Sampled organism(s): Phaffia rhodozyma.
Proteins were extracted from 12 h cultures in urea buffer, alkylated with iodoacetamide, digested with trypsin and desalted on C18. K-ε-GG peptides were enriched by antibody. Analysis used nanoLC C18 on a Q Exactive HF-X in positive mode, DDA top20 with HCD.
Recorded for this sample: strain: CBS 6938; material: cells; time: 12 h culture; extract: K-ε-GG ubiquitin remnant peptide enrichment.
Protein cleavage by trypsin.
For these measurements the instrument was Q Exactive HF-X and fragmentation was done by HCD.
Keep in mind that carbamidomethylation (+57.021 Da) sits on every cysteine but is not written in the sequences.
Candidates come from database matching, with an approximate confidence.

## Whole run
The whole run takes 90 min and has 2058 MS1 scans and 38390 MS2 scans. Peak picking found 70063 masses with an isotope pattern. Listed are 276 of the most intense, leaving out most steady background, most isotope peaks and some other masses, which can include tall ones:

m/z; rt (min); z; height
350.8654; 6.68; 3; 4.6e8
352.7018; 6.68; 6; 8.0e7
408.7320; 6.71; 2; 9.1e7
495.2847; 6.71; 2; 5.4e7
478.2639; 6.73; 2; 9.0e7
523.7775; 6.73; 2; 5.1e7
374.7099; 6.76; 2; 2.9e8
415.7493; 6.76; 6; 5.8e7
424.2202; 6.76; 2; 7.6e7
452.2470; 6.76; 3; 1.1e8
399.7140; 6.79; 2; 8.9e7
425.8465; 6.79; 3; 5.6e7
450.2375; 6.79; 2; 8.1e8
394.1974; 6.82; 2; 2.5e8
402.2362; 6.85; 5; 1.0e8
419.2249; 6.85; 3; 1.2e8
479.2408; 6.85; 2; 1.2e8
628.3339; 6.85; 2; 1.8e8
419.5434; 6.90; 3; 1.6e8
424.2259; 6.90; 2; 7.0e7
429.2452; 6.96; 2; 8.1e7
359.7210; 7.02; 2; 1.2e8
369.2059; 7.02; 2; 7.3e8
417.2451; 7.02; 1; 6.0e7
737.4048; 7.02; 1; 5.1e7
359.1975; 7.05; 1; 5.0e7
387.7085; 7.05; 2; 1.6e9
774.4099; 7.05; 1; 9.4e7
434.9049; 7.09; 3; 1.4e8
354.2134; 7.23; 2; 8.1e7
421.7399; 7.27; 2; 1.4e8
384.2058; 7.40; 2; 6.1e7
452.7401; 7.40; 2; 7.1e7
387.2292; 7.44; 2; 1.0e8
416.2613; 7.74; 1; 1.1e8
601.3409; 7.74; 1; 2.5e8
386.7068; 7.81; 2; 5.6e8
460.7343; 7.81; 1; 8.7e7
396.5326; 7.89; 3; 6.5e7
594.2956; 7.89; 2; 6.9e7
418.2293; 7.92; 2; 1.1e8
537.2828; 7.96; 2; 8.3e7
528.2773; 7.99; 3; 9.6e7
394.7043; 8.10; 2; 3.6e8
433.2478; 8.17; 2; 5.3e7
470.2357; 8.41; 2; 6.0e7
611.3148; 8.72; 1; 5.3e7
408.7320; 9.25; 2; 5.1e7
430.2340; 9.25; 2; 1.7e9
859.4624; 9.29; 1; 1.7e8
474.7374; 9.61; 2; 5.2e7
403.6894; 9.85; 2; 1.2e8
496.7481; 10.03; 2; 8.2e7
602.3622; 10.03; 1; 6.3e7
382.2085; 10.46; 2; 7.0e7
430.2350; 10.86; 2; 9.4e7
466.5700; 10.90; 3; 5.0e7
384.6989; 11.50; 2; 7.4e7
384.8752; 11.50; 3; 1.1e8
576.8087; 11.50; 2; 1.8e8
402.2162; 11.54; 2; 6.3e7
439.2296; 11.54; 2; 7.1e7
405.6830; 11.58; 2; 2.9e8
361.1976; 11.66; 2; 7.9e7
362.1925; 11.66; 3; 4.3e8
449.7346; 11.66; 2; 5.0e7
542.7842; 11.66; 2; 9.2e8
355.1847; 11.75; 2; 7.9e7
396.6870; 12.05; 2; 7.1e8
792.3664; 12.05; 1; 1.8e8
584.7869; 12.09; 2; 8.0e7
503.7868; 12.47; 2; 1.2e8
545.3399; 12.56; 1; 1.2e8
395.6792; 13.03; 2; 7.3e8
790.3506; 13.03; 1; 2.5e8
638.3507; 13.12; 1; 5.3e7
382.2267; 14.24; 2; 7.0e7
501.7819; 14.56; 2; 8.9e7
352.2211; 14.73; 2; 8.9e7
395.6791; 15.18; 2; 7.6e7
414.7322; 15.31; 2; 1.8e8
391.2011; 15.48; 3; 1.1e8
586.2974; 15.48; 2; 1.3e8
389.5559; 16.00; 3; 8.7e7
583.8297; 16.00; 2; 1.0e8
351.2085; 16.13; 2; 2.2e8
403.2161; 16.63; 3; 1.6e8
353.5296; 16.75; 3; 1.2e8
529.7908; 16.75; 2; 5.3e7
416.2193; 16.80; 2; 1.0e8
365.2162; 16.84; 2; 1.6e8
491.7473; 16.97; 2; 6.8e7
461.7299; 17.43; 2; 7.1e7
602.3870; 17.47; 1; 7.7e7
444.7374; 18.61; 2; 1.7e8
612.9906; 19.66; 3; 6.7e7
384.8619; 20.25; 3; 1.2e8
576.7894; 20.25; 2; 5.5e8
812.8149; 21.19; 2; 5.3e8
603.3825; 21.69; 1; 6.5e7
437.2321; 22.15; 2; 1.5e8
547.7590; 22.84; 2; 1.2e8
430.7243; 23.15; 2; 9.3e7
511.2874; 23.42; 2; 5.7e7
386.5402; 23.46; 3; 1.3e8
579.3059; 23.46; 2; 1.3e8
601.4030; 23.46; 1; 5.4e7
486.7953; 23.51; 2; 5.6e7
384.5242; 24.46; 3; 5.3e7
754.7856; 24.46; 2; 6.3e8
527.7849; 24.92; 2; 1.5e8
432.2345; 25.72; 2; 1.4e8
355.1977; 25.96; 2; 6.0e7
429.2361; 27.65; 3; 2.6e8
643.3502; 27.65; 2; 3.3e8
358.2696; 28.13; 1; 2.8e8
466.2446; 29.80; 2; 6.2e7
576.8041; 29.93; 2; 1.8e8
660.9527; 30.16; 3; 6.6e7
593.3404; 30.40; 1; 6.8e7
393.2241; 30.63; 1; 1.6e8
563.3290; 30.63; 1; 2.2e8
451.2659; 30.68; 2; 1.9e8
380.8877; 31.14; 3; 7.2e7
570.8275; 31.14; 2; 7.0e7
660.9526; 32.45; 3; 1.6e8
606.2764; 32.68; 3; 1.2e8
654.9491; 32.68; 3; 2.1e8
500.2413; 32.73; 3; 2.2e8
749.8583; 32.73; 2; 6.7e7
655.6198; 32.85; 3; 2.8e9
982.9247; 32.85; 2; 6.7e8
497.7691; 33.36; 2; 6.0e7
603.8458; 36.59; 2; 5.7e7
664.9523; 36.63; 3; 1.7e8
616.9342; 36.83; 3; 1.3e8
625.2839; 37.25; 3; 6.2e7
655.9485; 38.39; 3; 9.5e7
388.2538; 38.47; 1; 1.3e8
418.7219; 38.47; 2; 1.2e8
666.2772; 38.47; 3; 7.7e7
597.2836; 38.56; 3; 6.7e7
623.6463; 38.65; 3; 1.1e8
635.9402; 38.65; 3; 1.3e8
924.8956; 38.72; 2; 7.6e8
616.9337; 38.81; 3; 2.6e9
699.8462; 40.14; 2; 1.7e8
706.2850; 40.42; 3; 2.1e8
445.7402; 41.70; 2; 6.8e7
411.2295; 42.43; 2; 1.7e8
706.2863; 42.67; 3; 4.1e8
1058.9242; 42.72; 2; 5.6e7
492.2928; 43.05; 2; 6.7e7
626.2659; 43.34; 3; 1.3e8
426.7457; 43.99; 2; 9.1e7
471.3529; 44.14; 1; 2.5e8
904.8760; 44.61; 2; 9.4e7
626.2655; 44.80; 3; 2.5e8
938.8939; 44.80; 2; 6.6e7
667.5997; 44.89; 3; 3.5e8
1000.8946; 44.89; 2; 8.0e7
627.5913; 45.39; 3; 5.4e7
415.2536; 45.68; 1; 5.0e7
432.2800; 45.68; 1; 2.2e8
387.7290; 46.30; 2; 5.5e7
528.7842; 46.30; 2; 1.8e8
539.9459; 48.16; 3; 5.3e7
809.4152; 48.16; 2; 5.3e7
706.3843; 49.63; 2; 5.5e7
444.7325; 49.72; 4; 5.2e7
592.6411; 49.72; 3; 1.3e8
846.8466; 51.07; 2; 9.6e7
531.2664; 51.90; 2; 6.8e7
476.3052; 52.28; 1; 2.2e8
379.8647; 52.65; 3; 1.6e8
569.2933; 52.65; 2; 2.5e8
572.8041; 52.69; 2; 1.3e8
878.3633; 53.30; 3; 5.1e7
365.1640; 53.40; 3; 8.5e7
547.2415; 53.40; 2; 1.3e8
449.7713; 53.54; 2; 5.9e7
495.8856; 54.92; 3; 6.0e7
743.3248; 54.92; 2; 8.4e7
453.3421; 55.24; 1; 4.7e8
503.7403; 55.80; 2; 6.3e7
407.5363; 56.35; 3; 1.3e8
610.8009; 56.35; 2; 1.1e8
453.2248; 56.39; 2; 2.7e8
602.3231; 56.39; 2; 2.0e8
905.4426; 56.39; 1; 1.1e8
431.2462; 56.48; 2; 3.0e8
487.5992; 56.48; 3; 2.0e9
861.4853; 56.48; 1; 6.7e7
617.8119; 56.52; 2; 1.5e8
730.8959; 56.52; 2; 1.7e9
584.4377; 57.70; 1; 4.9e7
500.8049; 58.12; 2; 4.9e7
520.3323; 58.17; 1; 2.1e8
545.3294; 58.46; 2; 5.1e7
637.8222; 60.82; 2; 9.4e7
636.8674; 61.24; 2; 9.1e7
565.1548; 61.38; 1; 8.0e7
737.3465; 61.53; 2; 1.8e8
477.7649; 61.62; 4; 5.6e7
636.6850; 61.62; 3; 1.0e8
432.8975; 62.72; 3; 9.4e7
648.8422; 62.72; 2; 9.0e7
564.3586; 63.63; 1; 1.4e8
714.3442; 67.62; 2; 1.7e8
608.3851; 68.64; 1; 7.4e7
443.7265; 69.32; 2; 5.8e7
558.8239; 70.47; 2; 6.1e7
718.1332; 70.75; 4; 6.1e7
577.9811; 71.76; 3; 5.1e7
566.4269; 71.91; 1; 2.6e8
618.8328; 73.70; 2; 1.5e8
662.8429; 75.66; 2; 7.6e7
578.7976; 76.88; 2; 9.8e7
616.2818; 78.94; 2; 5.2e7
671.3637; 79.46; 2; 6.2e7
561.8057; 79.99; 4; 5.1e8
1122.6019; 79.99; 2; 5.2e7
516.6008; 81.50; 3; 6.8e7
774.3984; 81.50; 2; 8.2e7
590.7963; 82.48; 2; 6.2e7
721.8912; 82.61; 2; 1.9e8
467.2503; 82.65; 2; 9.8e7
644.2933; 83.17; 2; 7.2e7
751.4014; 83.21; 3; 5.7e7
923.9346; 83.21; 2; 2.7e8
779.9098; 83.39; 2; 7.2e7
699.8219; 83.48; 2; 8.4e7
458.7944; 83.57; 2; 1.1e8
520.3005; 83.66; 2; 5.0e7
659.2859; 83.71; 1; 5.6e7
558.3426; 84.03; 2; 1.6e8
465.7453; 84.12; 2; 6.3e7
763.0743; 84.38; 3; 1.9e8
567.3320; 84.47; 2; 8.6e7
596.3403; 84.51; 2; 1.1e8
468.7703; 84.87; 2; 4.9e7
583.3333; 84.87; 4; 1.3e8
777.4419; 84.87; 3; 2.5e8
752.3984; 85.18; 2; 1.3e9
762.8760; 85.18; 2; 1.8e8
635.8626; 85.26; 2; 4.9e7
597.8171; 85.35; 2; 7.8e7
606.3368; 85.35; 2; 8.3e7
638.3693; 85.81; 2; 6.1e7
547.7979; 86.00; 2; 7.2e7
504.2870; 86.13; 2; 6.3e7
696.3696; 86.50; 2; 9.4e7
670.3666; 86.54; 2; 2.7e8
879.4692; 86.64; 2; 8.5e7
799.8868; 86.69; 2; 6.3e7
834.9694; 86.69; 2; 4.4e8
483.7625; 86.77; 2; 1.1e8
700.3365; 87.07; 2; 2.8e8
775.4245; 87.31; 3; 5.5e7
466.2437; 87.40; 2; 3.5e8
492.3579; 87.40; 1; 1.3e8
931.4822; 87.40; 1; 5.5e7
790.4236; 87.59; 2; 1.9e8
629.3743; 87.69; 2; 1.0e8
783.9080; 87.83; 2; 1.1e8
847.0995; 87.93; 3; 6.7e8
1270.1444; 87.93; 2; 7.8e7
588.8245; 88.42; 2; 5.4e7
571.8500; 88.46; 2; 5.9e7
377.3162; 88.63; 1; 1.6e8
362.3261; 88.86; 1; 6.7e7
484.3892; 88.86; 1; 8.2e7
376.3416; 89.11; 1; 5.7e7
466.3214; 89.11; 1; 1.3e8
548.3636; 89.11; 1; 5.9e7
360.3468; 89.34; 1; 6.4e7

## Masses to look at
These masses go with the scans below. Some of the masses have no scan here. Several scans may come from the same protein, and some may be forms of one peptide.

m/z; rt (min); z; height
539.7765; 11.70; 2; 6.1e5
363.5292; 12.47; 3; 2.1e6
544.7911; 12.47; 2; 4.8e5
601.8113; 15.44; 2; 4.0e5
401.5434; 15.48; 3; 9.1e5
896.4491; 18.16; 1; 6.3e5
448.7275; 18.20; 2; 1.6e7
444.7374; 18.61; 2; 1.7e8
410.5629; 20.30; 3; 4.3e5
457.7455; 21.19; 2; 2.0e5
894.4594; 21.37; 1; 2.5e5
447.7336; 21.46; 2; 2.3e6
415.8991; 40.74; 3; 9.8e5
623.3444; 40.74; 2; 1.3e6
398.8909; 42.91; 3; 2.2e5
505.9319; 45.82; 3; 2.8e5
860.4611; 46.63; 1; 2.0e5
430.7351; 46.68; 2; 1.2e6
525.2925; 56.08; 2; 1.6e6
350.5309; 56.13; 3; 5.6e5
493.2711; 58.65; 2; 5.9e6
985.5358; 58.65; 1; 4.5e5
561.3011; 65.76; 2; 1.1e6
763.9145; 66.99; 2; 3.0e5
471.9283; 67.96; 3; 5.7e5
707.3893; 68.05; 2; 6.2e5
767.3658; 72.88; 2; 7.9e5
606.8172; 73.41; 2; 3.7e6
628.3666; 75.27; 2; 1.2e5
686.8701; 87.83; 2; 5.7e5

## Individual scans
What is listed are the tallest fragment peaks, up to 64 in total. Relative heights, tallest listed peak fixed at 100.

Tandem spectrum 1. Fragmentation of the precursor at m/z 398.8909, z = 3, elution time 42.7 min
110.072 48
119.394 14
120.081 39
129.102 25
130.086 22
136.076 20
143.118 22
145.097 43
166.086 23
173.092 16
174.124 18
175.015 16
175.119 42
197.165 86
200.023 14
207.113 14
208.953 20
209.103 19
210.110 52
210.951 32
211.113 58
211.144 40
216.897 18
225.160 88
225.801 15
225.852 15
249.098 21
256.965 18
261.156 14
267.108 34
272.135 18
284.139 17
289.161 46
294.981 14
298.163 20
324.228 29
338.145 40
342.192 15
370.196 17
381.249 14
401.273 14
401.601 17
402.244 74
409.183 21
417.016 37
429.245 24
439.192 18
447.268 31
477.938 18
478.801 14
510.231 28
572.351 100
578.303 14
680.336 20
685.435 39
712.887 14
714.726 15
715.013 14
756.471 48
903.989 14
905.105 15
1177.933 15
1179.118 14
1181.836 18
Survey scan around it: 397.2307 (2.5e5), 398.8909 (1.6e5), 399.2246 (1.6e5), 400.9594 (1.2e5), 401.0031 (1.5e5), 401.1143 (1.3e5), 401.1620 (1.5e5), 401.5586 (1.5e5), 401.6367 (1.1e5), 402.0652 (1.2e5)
Candidates, best first:
* TAEHAIGLLNR, probability 99%
Protein: RNA-binding protein RBM5 and related proteins, contain G-patch and RRM domains (A0A0F7SQG9, Phaffia rhodozyma)
What each peak is: 572.351 = y5; 402.244 = y3; 110.072 = imm(H); 756.471 = y7; 289.161 = y2; 145.097 = a2; 175.119 = y1; 338.145 = internal AEH; 685.435 = y6; 447.268 = y8^2; 510.231 = b5; 409.183 = internal AEHA; 680.336 = b7; 439.192 = b4; 272.135 = y2-17; 173.092 = b2

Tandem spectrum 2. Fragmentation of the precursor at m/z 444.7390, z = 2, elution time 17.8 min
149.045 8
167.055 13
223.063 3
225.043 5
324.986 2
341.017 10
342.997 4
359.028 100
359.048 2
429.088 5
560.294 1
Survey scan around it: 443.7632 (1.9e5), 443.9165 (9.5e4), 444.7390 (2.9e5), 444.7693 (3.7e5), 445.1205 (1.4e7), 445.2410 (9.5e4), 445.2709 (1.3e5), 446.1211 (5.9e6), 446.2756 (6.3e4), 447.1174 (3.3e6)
Candidates, best first:
* TGAVTFHR, probability 60%
Protein: GTP-binding nuclear protein (A0A0F7SF27, Phaffia rhodozyma), if the peptide is right
What each peak is: 560.294 = y4

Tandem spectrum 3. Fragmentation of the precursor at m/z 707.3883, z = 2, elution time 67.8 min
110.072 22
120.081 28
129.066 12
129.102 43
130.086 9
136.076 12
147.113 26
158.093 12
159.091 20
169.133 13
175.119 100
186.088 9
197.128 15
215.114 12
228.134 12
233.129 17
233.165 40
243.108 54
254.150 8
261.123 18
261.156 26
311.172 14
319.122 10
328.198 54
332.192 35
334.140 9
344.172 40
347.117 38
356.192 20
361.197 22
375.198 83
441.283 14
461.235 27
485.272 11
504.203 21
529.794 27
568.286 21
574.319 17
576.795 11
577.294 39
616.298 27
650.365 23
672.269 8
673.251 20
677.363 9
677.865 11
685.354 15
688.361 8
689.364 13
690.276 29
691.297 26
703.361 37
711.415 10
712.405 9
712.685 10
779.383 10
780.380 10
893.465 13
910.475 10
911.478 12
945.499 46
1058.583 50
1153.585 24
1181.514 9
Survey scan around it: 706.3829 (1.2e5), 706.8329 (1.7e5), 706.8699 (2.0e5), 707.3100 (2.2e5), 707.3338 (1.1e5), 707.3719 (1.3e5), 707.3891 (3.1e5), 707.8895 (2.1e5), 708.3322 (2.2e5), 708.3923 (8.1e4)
Candidates, best first:
* GAGGILK[GG]EIEANK, probability 99%
Protein: Porphobilinogen deaminase (A0A0F7SGT8, Phaffia rhodozyma)
What each peak is: 243.108 = b4; 328.198 = a5; 1058.583 = y8; 945.499 = y7; 129.102 = y1-18; 703.361 = y6; 332.192 = y3; 461.235 = y4; 529.794 = y8^2; 261.156 = y2; 147.113 = y1; 356.192 = b5; 574.319 = y5; 685.354 = y6-18; 215.114 = a4; 129.066 = b2; 158.093 = a3; 228.134 = internal GGI; 485.272 = internal LK[GG]E; 711.415 = b7; 186.088 = b3; 130.086 = y1-17

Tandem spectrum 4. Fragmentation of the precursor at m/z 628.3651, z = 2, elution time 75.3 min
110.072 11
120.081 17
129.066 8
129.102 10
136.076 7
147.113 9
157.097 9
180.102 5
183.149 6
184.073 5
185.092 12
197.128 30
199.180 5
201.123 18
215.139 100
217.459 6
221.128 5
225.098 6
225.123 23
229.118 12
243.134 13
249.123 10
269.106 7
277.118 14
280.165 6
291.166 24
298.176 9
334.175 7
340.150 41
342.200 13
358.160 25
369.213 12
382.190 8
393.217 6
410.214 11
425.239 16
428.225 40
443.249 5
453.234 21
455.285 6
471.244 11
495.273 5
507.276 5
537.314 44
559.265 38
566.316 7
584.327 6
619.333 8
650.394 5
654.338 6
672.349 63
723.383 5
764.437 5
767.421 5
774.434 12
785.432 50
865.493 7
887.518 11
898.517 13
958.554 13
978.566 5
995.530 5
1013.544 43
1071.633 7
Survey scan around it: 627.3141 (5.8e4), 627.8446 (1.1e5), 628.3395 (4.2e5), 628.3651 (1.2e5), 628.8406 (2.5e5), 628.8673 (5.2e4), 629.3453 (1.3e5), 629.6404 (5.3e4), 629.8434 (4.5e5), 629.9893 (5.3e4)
Candidates, best first:
* SPLALAQTDLVK, probability 90%
Protein: Porphobilinogen deaminase (A0A0F7SGT8, Phaffia rhodozyma)
What each peak is: 958.554 = y9; 774.434 = y7; 369.213 = b4; 185.092 = b2; 887.518 = y8; 129.102 = y1-18; 298.176 = b3; 147.113 = y1; 157.097 = a2; 1071.633 = y10; 280.165 = b3-18
Likely co-fragmented peptide: FELTNIPPAPR, 2+, precursor 627.85. Ions: 277.118 = b2; 537.314 = y5; 650.394 = y6; 764.437 = y7; 865.493 = y8; 978.566 = y9

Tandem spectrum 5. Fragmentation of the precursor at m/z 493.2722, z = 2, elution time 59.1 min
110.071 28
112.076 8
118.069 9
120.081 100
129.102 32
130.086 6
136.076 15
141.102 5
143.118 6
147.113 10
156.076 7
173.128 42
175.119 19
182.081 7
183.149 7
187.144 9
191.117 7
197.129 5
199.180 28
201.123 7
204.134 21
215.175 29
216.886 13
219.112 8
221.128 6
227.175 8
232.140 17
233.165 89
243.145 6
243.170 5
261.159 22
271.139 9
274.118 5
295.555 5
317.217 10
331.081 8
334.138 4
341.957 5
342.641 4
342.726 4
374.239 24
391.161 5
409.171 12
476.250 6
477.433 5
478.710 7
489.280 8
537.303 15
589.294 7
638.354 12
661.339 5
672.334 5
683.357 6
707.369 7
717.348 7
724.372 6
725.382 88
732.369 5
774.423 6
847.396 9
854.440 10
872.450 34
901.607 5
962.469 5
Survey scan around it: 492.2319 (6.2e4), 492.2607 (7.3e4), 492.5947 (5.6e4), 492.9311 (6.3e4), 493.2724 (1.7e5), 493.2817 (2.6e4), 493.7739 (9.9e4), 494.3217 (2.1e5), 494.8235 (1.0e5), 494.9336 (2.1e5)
Candidates, best first:
* IFSTYGLGK, probability 99%
Protein: ATP synthase subunit d, mitochondrial (A0A0F7SM68, Phaffia rhodozyma)
What each peak is: 120.081 = imm(F); 233.165 = a2; 725.382 = y7; 872.450 = y8; 129.102 = y1-18; 374.239 = y4; 261.159 = b2; 204.134 = y2; 537.303 = y5; 136.076 = imm(Y); 638.354 = y6; 409.171 = internal STYG; 147.113 = y1; 317.217 = y3; 854.440 = y8-18; 707.369 = y7-18; 130.086 = y1-17

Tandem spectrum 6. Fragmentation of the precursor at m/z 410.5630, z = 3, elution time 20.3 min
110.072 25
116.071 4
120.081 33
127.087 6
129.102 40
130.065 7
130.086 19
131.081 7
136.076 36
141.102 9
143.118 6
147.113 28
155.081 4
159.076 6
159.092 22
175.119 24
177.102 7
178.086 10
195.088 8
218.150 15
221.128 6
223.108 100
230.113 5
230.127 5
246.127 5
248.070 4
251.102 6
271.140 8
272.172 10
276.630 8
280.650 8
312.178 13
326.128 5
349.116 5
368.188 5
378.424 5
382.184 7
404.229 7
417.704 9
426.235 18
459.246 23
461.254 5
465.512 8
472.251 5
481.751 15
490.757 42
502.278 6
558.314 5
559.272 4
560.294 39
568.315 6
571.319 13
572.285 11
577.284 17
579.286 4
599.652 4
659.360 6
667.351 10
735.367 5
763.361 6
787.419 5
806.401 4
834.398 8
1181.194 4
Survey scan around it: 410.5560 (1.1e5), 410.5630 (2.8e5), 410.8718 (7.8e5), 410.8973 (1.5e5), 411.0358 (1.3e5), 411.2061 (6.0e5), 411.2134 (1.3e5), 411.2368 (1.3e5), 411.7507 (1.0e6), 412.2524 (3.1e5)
Candidates, best first:
* VK[GG]TGAVTFHR, probability 99%
Protein: GTP-binding nuclear protein (A0A0F7SF27, Phaffia rhodozyma)
What each peak is: 560.294 = y4; 120.081 = imm(F); 110.072 = imm(H); 175.119 = y1; 459.246 = y3; 426.235 = b3-17; 571.319 = b5; 312.178 = y2; 280.650 = y4^2; 659.360 = y5; 787.419 = y7; 230.113 = internal TGA; 472.251 = internal K[GG]TGA; 230.127 = y3^2

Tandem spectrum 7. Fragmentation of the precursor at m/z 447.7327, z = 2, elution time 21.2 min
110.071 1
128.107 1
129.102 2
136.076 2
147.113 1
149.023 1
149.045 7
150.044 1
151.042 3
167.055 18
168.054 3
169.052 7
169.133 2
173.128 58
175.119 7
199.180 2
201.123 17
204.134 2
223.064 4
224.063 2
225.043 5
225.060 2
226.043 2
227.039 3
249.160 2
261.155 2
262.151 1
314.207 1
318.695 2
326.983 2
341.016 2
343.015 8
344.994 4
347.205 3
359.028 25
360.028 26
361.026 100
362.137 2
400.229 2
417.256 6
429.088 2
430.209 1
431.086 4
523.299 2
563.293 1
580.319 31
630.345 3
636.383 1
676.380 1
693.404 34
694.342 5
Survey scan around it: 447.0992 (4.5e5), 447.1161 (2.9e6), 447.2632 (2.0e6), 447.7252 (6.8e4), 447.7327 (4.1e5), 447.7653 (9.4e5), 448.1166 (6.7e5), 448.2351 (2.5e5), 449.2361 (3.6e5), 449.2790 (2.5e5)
Candidates, best first:
* TVDVM[Oxidation]VSK, probability 85%
Protein: ATP synthase subunit d, mitochondrial (A0A0F7SM68, Phaffia rhodozyma)
What each peak is: 173.128 = a2; 201.123 = b2; 694.342 = y6; 630.345 = y6-64; 129.102 = y1-18; 147.113 = y1

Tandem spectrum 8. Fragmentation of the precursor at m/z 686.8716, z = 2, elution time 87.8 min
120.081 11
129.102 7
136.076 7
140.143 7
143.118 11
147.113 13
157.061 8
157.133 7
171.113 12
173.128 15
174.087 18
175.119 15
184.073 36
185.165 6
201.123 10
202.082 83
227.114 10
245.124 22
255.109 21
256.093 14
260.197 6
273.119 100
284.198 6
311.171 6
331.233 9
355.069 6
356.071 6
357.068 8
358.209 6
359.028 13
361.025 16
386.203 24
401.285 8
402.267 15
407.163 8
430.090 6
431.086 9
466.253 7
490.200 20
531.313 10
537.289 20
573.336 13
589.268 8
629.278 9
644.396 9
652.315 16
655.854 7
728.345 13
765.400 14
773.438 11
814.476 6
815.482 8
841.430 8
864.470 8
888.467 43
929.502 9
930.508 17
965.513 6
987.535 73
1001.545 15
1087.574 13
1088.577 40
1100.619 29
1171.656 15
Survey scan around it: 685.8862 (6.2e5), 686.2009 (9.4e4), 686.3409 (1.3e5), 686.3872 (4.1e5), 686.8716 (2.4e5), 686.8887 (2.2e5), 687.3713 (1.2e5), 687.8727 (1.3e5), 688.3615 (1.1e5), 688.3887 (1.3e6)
Candidates, best first:
* NSAIVDELEAAIK, probability 99%
Protein: ATP synthase subunit d, mitochondrial (A0A0F7SM68, Phaffia rhodozyma)
What each peak is: 273.119 = b3; 202.082 = b2; 987.535 = y9; 888.467 = y8; 184.073 = b2-18; 1100.619 = y10; 386.203 = b4; 245.124 = a3; 255.109 = b3-18; 174.087 = a2; 1171.656 = y11; 402.267 = y4; 256.093 = b3-17; 147.113 = y1; 773.438 = y7; 531.313 = y5; 331.233 = y3; 644.396 = y6; 129.102 = y1-18; 358.209 = a4; 260.197 = y2
Likely co-fragmented peptide: GLISADQLGDLLR, 2+, precursor 685.89. Ions: 171.113 = b2; 175.119 = y1; 284.198 = b3; 401.285 = y3; 573.336 = y5; 814.476 = y7; 929.502 = y8; 1087.574 = y10

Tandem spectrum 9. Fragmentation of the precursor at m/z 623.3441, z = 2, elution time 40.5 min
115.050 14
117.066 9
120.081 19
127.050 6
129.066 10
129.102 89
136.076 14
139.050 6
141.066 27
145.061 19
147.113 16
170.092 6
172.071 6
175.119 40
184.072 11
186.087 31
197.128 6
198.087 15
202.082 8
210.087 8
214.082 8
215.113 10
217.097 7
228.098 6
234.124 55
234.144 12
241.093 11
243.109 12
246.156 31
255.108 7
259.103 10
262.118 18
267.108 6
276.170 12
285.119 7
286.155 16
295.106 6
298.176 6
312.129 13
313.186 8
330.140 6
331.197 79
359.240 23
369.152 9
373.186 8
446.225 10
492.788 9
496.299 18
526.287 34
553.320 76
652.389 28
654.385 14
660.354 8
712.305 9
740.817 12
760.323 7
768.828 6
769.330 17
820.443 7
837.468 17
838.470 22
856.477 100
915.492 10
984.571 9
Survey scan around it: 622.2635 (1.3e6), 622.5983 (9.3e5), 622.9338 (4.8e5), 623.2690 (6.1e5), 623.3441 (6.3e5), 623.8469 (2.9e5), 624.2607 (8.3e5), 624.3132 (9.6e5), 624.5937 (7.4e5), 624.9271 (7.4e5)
Candidates, best first:
* NFKPVTIDPSK, probability 99%
Protein: ATP synthase subunit d, mitochondrial (A0A0F7SM68, Phaffia rhodozyma)
What each peak is: 856.477 = y8; 129.102 = y1-18; 331.197 = y3; 234.124 = a2; 526.287 = internal PVTID; 838.470 = y8-18; 120.081 = imm(F); 262.118 = b2; 147.113 = y1; 234.144 = y2; 915.492 = b8; 446.225 = y4; 984.571 = y9; 492.788 = y9^2; 313.186 = y3-18; 660.354 = y6; 373.186 = b3-17; 298.176 = internal PVT

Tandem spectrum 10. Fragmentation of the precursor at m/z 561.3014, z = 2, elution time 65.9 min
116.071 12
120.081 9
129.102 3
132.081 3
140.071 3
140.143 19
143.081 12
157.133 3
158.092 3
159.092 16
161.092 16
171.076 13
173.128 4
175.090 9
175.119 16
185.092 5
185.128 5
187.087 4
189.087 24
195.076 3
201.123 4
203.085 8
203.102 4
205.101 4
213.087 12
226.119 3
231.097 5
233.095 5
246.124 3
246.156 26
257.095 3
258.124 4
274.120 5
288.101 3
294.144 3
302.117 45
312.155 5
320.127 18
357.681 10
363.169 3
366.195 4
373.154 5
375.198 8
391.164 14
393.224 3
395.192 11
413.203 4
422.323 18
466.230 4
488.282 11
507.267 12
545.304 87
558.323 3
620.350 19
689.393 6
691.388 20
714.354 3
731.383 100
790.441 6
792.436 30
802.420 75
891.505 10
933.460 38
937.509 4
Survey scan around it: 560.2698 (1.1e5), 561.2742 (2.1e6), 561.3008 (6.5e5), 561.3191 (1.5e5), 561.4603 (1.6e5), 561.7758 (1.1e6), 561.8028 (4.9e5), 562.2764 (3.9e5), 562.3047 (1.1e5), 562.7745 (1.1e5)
Candidates, best first:
* ETVTALNAFR, probability 98%
Protein: ATP synthase subunit d, mitochondrial (A0A0F7SM68, Phaffia rhodozyma)
What each peak is: 792.436 = y7; 691.388 = y6; 620.350 = y5; 175.119 = y1; 507.267 = y4; 213.087 = b2-18; 891.505 = y8; 120.081 = imm(F); 231.097 = b2; 312.155 = b3-18; 203.102 = a2; 413.203 = b4-18; 393.224 = y3; 158.092 = y1-17

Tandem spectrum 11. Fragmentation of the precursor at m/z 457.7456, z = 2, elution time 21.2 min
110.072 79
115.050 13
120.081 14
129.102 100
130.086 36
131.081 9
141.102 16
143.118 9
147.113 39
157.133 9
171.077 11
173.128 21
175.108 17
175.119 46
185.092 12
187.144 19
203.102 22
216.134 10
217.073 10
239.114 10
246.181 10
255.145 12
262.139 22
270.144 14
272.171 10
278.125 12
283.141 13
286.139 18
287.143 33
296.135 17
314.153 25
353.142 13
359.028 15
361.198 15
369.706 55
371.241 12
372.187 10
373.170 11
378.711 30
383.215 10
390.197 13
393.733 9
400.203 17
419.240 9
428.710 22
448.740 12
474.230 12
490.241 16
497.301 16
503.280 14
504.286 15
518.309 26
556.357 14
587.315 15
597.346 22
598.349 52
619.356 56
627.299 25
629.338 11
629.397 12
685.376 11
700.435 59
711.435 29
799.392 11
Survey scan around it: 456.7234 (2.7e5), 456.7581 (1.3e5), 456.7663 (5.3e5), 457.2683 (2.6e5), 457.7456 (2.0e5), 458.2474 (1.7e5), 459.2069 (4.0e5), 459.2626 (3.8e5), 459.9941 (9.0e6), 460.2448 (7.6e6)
Candidates, best first:
* SAHTVFPR, probability 99%
Protein: Siderophore biosynthesis regulatory protein urbs1 (A0A0F7SLL1, Phaffia rhodozyma)
What each peak is: 110.072 = imm(H); 619.356 = y5; 369.706 = y6-18^2; 175.119 = y1; 378.711 = y6^2; 518.309 = y4; 296.135 = b3; 120.081 = imm(F); 448.740 = parent-18^2; 255.145 = y2-17; 278.125 = b3-18; 272.171 = y2; 419.240 = y3; 131.081 = a2

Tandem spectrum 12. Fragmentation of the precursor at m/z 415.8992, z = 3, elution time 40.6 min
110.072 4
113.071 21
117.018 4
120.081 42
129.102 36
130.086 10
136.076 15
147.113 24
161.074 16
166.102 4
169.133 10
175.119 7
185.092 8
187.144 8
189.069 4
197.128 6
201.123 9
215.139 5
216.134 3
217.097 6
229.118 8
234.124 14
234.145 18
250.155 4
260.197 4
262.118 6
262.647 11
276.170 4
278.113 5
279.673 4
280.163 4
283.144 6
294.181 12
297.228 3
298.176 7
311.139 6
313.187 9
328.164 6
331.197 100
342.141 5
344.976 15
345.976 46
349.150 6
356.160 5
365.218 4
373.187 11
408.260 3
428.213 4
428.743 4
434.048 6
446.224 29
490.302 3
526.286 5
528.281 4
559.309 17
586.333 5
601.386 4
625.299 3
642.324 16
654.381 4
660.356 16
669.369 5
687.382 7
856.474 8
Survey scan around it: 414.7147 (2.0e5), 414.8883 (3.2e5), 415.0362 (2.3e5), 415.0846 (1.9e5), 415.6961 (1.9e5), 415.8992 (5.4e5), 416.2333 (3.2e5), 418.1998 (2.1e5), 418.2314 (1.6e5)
The same neutral mass as scan 9, in a different charge state and at about the same time. Shared peaks include that scan's b2, y1, y2, y3, y4, y6 and y8.
Candidates, best first:
* NFKPVTIDPSK, probability 99%
Protein: ATP synthase subunit d, mitochondrial (A0A0F7SM68, Phaffia rhodozyma)
What each peak is: 331.197 = y3; 120.081 = imm(F); 129.102 = y1-18; 446.224 = y4; 147.113 = y1; 234.145 = y2; 559.309 = y5; 660.356 = y6; 234.124 = a2; 373.187 = b3-17; 169.133 = internal PV-28; 130.086 = y1-17; 313.187 = y3-18; 201.123 = internal VT; 185.092 = internal PS; 856.474 = y8; 229.118 = internal ID; 187.144 = internal TI-28; 298.176 = internal PVT; 687.382 = b6; 262.118 = b2; 197.128 = internal PV; 215.139 = internal TI; 586.333 = b5; 526.286 = internal PVTID; 669.369 = b6-18; 280.163 = internal PVT-18; 428.743 = y8^2; 276.170 = internal FK; 166.102 = y3^2; 428.213 = y4-18; 216.134 = y2-18

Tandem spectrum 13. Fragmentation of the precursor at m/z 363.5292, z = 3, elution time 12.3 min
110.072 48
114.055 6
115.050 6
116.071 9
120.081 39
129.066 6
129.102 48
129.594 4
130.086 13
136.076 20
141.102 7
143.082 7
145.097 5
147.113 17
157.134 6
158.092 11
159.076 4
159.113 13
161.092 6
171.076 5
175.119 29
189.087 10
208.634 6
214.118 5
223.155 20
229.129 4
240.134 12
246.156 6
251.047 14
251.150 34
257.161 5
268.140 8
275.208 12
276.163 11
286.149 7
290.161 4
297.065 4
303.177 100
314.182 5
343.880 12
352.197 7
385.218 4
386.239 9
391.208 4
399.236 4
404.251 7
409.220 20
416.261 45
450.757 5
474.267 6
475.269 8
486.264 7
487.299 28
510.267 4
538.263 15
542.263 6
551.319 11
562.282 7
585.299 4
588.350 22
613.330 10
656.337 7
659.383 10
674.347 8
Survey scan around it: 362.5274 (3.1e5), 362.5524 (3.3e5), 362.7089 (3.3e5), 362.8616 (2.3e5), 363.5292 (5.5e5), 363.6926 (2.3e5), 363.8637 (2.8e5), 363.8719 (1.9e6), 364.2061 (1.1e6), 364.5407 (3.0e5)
Candidates, best first:
* HLTGEFEKK, probability 99%
Protein: GTP-binding nuclear protein (A0A0F7SF27, Phaffia rhodozyma)
What each peak is: 110.072 = imm(H); 129.102 = y1-18; 120.081 = imm(F); 251.150 = b2; 223.155 = a2; 409.220 = b4; 147.113 = y1; 538.263 = b5; 130.086 = y1-17; 275.208 = y2; 276.163 = y4^2; 551.319 = y4; 386.239 = y3-18; 352.197 = b3; 404.251 = y3; 391.208 = b4-18; 510.267 = a5; 129.594 = y2-17^2

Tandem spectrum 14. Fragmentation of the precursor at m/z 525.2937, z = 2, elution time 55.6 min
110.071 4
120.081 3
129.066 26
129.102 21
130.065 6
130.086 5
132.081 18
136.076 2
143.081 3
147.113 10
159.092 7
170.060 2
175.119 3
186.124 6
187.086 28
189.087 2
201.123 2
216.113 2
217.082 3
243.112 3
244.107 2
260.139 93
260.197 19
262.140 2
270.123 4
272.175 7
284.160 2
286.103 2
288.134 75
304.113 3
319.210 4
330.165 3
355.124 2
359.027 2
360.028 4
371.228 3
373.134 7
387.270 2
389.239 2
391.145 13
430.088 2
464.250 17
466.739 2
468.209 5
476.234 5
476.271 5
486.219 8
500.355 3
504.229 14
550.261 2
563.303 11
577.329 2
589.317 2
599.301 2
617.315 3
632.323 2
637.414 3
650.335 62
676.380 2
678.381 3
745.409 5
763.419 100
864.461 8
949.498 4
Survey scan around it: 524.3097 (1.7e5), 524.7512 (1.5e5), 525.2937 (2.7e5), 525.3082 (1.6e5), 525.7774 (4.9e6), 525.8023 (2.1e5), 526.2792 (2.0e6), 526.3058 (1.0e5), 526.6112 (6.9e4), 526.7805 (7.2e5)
Candidates, best first:
* GKWTIPGYK, probability 90%
Protein: ATP synthase subunit d, mitochondrial (A0A0F7SM68, Phaffia rhodozyma)
What each peak is: 129.102 = y1-18; 464.250 = y4; 147.113 = y1; 864.461 = y7; 159.092 = imm(W); 186.124 = b2; 130.086 = y1-17; 678.381 = y6; 136.076 = imm(Y); 577.329 = y5
Likely co-fragmented peptide: TWISSSEIK, 2+, precursor 525.78. Ions: 260.197 = y2; 288.134 = b2; 389.239 = y3; 476.271 = y4; 563.303 = y5; 650.335 = y6; 763.419 = y7; 949.498 = y8

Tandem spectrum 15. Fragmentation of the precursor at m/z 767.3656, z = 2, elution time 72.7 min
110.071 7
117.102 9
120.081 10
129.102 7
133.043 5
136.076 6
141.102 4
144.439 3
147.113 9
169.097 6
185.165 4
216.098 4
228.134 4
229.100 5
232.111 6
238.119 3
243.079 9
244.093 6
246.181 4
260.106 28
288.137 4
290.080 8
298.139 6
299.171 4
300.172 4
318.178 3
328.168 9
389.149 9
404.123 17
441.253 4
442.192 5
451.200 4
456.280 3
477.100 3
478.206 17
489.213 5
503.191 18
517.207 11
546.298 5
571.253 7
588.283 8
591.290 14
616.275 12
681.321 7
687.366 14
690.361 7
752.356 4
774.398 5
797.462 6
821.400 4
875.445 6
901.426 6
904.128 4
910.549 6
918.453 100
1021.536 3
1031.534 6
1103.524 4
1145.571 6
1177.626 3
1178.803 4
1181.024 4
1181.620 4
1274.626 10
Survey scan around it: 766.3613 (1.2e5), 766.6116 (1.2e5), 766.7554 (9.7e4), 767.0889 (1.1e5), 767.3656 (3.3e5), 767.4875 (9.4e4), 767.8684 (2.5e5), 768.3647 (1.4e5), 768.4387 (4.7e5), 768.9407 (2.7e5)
Candidates, best first:
* VCENIPMVLCGNK, probability 99%
Protein: GTP-binding nuclear protein (A0A0F7SF27, Phaffia rhodozyma)
What each peak is: 918.453 = y8; 260.106 = b2; 503.191 = b4; 404.123 = internal CEN; 478.206 = y4; 591.290 = y5; 616.275 = b5; 517.207 = internal CENI; 1274.626 = y11; 328.168 = internal PMV; 147.113 = y1; 389.149 = b3; 290.080 = internal CE; 588.283 = a5; 690.361 = y6; 129.102 = y1-18; 232.111 = a2; 1031.534 = y9; 1145.571 = y10; 901.426 = y8-17; 244.093 = internal EN; 133.043 = imm(C(cam)); 229.100 = internal PM; 216.098 = internal EN-28; 821.400 = y7; 228.134 = internal NI; 441.253 = internal IPMV; 318.178 = y3

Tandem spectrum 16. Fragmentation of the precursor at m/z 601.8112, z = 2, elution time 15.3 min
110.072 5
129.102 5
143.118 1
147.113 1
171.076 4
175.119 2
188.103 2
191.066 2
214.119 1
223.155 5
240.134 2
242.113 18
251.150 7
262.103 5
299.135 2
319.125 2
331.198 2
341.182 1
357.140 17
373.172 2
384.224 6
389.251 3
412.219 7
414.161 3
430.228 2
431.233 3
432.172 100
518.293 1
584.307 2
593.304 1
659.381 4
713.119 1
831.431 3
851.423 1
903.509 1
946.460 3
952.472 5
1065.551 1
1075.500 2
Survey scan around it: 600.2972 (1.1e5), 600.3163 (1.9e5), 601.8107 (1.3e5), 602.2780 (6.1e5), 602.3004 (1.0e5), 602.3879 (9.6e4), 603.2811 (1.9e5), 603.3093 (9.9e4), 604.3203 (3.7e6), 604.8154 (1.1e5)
Relative to scan 13, this peptide measures about 114.04 Da heavier. Shared peaks include scan 13's b2 and y1. Moved by the same mass: scan 13's y2 to 389.251, y3 to 518.293.
Candidates, best first:
* HLTGEFEK[GG]K, probability 90%
Protein: GTP-binding nuclear protein (A0A0F7SF27, Phaffia rhodozyma)
What each peak is: 251.150 = b2; 129.102 = y1-18; 110.072 = imm(H); 223.155 = a2; 952.472 = y7; 389.251 = y2; 147.113 = y1; 1065.551 = y8; 593.304 = parent-17^2; 851.423 = y6; 518.293 = y3

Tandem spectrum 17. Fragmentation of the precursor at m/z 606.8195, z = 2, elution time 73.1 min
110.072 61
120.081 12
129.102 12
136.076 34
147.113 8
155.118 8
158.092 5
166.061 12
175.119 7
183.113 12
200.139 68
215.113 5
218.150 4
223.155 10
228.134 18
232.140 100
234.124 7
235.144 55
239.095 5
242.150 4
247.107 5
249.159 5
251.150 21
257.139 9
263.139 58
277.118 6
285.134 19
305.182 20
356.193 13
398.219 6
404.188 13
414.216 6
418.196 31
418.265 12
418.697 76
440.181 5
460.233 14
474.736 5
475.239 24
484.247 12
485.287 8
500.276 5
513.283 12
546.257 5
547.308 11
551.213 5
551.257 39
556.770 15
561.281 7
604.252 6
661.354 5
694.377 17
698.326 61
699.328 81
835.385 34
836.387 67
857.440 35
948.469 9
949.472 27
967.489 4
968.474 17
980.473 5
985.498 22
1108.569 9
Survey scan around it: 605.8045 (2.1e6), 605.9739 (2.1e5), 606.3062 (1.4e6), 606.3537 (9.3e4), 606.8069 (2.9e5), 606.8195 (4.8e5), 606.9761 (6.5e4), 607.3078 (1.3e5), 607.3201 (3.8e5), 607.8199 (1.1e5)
Candidates, best first:
* NLQYFEISAK, probability 99%
Protein: GTP-binding nuclear protein (A0A0F7SF27, Phaffia rhodozyma)
What each peak is: 200.139 = a2; 857.440 = y7; 136.076 = imm(Y); 985.498 = y8; 305.182 = y3; 228.134 = b2; 694.377 = y6; 968.474 = y8-17; 356.193 = b3; 129.102 = y1-18; 484.247 = y8-18^2; 418.265 = y4; 120.081 = imm(F); 547.308 = y5; 147.113 = y1; 440.181 = internal YFE; 967.489 = y8-18; 218.150 = y2

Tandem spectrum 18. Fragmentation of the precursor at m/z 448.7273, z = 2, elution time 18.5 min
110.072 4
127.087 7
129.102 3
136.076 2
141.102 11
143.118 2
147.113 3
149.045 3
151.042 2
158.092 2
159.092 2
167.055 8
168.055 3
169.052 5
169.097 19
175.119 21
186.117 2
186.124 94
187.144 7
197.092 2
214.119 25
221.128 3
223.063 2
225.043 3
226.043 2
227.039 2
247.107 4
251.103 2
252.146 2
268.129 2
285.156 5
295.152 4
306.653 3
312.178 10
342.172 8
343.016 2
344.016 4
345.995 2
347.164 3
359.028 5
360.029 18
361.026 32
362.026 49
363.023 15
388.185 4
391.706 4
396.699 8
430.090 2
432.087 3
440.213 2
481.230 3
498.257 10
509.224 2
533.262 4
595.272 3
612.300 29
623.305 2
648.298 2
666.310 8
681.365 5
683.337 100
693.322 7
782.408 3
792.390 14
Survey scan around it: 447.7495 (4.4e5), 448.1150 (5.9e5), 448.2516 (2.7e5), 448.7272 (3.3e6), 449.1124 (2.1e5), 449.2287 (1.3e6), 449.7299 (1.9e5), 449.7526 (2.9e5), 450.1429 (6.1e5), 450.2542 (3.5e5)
Candidates, best first:
* NVANWHR, probability 99%
Protein: GTP-binding nuclear protein (A0A0F7SF27, Phaffia rhodozyma)
What each peak is: 683.337 = y5; 186.124 = a2; 612.300 = y4; 214.119 = b2; 175.119 = y1; 312.178 = y2; 498.257 = y3; 342.172 = y5^2; 666.310 = y5-17; 285.156 = b3; 391.706 = y6^2; 110.072 = imm(H); 295.152 = y2-17; 481.230 = y3-17; 782.408 = y6; 306.653 = y4^2; 595.272 = y4-17; 159.092 = imm(W); 268.129 = b3-17; 509.224 = internal ANWH; 197.092 = b2-17; 158.092 = y1-17; 440.213 = parent-17^2

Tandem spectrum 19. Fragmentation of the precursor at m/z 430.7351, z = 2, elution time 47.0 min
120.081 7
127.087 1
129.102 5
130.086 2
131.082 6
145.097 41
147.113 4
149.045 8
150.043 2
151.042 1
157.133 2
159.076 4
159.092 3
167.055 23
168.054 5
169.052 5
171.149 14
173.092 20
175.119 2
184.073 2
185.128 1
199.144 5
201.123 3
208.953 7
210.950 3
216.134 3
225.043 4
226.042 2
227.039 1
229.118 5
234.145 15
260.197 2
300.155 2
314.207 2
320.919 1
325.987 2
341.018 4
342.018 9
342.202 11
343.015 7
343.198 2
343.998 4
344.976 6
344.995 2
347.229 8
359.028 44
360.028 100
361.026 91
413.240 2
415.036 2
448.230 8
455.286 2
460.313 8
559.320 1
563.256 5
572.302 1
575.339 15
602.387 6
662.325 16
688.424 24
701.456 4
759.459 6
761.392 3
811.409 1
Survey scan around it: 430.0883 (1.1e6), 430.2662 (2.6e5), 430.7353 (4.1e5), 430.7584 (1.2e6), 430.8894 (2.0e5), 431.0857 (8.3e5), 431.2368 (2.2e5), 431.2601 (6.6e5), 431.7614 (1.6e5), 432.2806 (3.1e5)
Candidates, best first:
* VVVDWSR, probability 90%
Protein: ATP synthase subunit d, mitochondrial (A0A0F7SM68, Phaffia rhodozyma)
What each peak is: 662.325 = y5; 171.149 = a2; 448.230 = y3; 199.144 = b2; 563.256 = y4; 159.092 = imm(W); 761.392 = y6; 175.119 = y1; 413.240 = b4
Likely co-fragmented peptide: TAIDIISK, 2+, precursor 430.76. Ions: 147.113 = y1; 173.092 = b2; 234.145 = y2; 347.229 = y3; 460.313 = y4; 575.339 = y5; 688.424 = y6; 759.459 = y7

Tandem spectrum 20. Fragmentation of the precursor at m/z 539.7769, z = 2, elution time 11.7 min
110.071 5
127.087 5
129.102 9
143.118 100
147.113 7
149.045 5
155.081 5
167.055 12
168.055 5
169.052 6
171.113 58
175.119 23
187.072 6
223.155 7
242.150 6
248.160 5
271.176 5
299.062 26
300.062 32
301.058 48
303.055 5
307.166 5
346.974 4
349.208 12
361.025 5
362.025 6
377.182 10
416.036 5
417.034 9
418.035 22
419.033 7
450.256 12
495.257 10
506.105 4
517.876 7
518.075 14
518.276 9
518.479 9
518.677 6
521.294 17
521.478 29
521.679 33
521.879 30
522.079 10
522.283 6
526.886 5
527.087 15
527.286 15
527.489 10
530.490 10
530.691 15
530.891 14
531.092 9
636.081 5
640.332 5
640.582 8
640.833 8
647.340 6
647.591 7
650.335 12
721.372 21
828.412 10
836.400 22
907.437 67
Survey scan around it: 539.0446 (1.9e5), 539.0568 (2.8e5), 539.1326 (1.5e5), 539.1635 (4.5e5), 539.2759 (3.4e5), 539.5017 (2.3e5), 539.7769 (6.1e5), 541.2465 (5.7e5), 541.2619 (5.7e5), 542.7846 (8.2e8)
Candidates, best first:
* AVADAEATTTK as its M+1 isotope, probability 99%
Protein: ATP synthase subunit d, mitochondrial (A0A0F7SM68, Phaffia rhodozyma)
What each peak is: 143.118 = a2; 907.437 = y9; 171.113 = b2; 836.400 = y8; 721.372 = y7; 521.294 = y5; 450.256 = y4; 650.335 = y6; 349.208 = y3; 129.102 = y1-18; 147.113 = y1; 242.150 = b3; 248.160 = y2

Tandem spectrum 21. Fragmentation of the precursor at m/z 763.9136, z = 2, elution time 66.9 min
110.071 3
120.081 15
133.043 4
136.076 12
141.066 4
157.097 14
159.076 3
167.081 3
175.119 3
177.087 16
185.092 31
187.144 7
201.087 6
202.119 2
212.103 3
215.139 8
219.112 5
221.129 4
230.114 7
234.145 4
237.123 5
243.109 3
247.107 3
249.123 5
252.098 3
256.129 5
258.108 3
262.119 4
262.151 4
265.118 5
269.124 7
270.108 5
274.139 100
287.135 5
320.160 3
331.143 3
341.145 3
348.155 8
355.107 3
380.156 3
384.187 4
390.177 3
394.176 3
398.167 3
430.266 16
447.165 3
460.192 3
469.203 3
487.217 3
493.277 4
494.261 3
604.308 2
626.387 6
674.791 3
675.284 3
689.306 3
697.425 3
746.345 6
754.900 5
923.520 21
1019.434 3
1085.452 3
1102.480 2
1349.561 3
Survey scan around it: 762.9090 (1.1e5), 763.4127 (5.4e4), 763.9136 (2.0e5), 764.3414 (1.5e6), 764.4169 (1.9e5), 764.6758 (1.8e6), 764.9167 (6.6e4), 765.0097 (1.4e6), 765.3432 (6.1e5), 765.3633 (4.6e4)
Candidates, best first:
* TLFNQPEAPVPVSK, probability 90%
Protein: RNA-binding protein RBM5 and related proteins, contain G-patch and RRM domains (A0A0F7SQG9, Phaffia rhodozyma)
What each peak is: 923.520 = y9; 430.266 = y4; 120.081 = imm(F); 215.139 = b2; 187.144 = a2; 626.387 = y6; 234.145 = y2; 697.425 = y7; 604.308 = b5

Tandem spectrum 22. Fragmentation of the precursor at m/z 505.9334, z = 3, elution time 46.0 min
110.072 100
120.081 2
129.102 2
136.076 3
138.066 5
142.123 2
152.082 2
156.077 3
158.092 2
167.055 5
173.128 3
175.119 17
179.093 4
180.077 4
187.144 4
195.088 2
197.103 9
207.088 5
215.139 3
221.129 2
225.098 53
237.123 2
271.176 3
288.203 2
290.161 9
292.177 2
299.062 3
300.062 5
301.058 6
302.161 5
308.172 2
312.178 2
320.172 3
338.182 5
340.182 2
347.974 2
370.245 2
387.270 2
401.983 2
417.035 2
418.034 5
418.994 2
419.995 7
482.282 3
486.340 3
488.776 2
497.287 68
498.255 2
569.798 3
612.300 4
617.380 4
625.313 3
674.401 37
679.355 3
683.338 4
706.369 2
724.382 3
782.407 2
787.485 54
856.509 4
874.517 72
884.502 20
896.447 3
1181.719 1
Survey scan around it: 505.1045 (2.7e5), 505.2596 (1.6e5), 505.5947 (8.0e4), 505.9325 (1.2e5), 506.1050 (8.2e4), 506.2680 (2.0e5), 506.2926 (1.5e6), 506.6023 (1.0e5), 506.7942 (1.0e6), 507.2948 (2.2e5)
Relative to scan 18, the neutral mass is about 619.34 Da heavier. Recurring here: scan 18's y1, y2, y3, y4, y5 and y6.
Candidates, best first:
* ITYK[GG]NVANWHR, probability 99%
Protein: GTP-binding nuclear protein (A0A0F7SF27, Phaffia rhodozyma)
What each peak is: 110.072 = imm(H); 175.119 = y1; 302.161 = b4-17^2; 683.338 = y5; 187.144 = a2; 612.300 = y4; 136.076 = imm(Y); 896.447 = y7; 569.798 = y8^2; 215.139 = b2; 312.178 = y2; 158.092 = y1-17; 782.407 = y6; 498.255 = y3
Likely co-fragmented peptide: HSIGMVVIR, 2+, precursor 506.29. Ions: 225.098 = b2; 288.203 = y2; 338.182 = b3; 387.270 = y3; 486.340 = y4; 617.380 = y5; 625.313 = b6; 674.401 = y6; 724.382 = b7; 787.485 = y7; 874.517 = y8

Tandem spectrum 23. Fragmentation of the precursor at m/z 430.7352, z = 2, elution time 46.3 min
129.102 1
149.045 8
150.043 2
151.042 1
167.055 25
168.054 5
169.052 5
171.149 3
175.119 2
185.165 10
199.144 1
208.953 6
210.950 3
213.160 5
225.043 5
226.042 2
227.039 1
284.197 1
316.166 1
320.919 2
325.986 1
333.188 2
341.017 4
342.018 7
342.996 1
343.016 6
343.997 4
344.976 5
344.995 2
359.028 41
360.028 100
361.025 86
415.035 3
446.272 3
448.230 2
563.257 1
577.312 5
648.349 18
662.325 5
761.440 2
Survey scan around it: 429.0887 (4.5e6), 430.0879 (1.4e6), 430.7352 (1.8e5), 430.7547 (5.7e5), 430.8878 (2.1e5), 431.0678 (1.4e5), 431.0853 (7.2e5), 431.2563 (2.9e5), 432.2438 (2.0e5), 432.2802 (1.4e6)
The same precursor as scan 19. Recurring here: that scan's b2, y1, y3, y4 and y5.
Candidates, best first:
* VVVDWSR, probability 90%
Protein: ATP synthase subunit d, mitochondrial (A0A0F7SM68, Phaffia rhodozyma)
What each peak is: 662.325 = y5; 171.149 = a2; 448.230 = y3; 175.119 = y1; 563.257 = y4; 199.144 = b2

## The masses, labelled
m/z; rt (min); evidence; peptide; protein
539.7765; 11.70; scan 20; AVADAEATTTK as its M+1 isotope; ATP synthase subunit d, mitochondrial (A0A0F7SM68)
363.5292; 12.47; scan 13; HLTGEFEKK; GTP-binding nuclear protein (A0A0F7SF27)
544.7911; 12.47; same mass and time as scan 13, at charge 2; HLTGEFEKK; GTP-binding nuclear protein (A0A0F7SF27)
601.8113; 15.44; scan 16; HLTGEFEK[GG]K; GTP-binding nuclear protein (A0A0F7SF27)
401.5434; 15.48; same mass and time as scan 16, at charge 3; HLTGEFEK[GG]K; GTP-binding nuclear protein (A0A0F7SF27)
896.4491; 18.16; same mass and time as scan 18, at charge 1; NVANWHR; GTP-binding nuclear protein (A0A0F7SF27)
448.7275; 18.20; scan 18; NVANWHR; GTP-binding nuclear protein (A0A0F7SF27)
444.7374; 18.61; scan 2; TGAVTFHR (uncertain); GTP-binding nuclear protein (A0A0F7SF27), if the peptide is right
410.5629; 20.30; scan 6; VK[GG]TGAVTFHR; GTP-binding nuclear protein (A0A0F7SF27)
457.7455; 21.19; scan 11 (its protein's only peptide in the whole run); SAHTVFPR; Siderophore biosynthesis regulatory protein urbs1 (A0A0F7SLL1) (rests on one peptide)
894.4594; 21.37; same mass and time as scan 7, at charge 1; TVDVM[Oxidation]VSK; ATP synthase subunit d, mitochondrial (A0A0F7SM68)
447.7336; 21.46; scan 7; TVDVM[Oxidation]VSK; ATP synthase subunit d, mitochondrial (A0A0F7SM68)
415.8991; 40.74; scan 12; NFKPVTIDPSK; ATP synthase subunit d, mitochondrial (A0A0F7SM68)
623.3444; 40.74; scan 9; NFKPVTIDPSK; ATP synthase subunit d, mitochondrial (A0A0F7SM68)
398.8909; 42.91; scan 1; TAEHAIGLLNR; RNA-binding protein RBM5 and related proteins, contain G-patch and RRM domains (A0A0F7SQG9)
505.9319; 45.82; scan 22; ITYK[GG]NVANWHR; GTP-binding nuclear protein (A0A0F7SF27)
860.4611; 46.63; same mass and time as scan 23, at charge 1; VVVDWSR; ATP synthase subunit d, mitochondrial (A0A0F7SM68)
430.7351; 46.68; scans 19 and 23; VVVDWSR; ATP synthase subunit d, mitochondrial (A0A0F7SM68)
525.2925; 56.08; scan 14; GKWTIPGYK; ATP synthase subunit d, mitochondrial (A0A0F7SM68)
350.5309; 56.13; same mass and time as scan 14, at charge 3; GKWTIPGYK; ATP synthase subunit d, mitochondrial (A0A0F7SM68)
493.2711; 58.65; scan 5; IFSTYGLGK; ATP synthase subunit d, mitochondrial (A0A0F7SM68)
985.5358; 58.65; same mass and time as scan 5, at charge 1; IFSTYGLGK; ATP synthase subunit d, mitochondrial (A0A0F7SM68)
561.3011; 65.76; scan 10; ETVTALNAFR; ATP synthase subunit d, mitochondrial (A0A0F7SM68)
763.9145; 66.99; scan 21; TLFNQPEAPVPVSK; RNA-binding protein RBM5 and related proteins, contain G-patch and RRM domains (A0A0F7SQG9)
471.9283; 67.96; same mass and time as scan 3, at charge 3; GAGGILK[GG]EIEANK; Porphobilinogen deaminase (A0A0F7SGT8)
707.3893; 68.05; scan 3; GAGGILK[GG]EIEANK; Porphobilinogen deaminase (A0A0F7SGT8)
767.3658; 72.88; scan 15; VCENIPMVLCGNK; GTP-binding nuclear protein (A0A0F7SF27)
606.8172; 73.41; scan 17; NLQYFEISAK; GTP-binding nuclear protein (A0A0F7SF27)
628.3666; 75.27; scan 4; SPLALAQTDLVK; Porphobilinogen deaminase (A0A0F7SGT8)
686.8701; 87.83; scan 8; NSAIVDELEAAIK; ATP synthase subunit d, mitochondrial (A0A0F7SM68)

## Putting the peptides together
- Scans 1 and 21: 2 peptides of RNA-binding protein RBM5 and related proteins, contain G-patch and RRM domains (A0A0F7SQG9, Phaffia rhodozyma). These scans cover residues 522-532 and 868-881 of its 987 residues.
- Scans 3 and 4: 2 peptides of Porphobilinogen deaminase (A0A0F7SGT8, Phaffia rhodozyma). These scans cover residues 19-30 and 338-350 of its 357 residues.
- Scans 5, 7, 8, 9, 10, 12, 14, 19, 20 and 23: 8 peptides of ATP synthase subunit d, mitochondrial (A0A0F7SM68, Phaffia rhodozyma). These scans cover residues 7-32, 65-88, 100-110 and 149-165 of its 174 residues.
- Scans 6, 13, 15, 16, 17, 18 and 22: 6 peptides of GTP-binding nuclear protein (A0A0F7SF27, Phaffia rhodozyma). These scans cover residues 28-36, 94-104, 109-121, 129-138 and 141-150 of its 215 residues. Scan 2 may belong here too.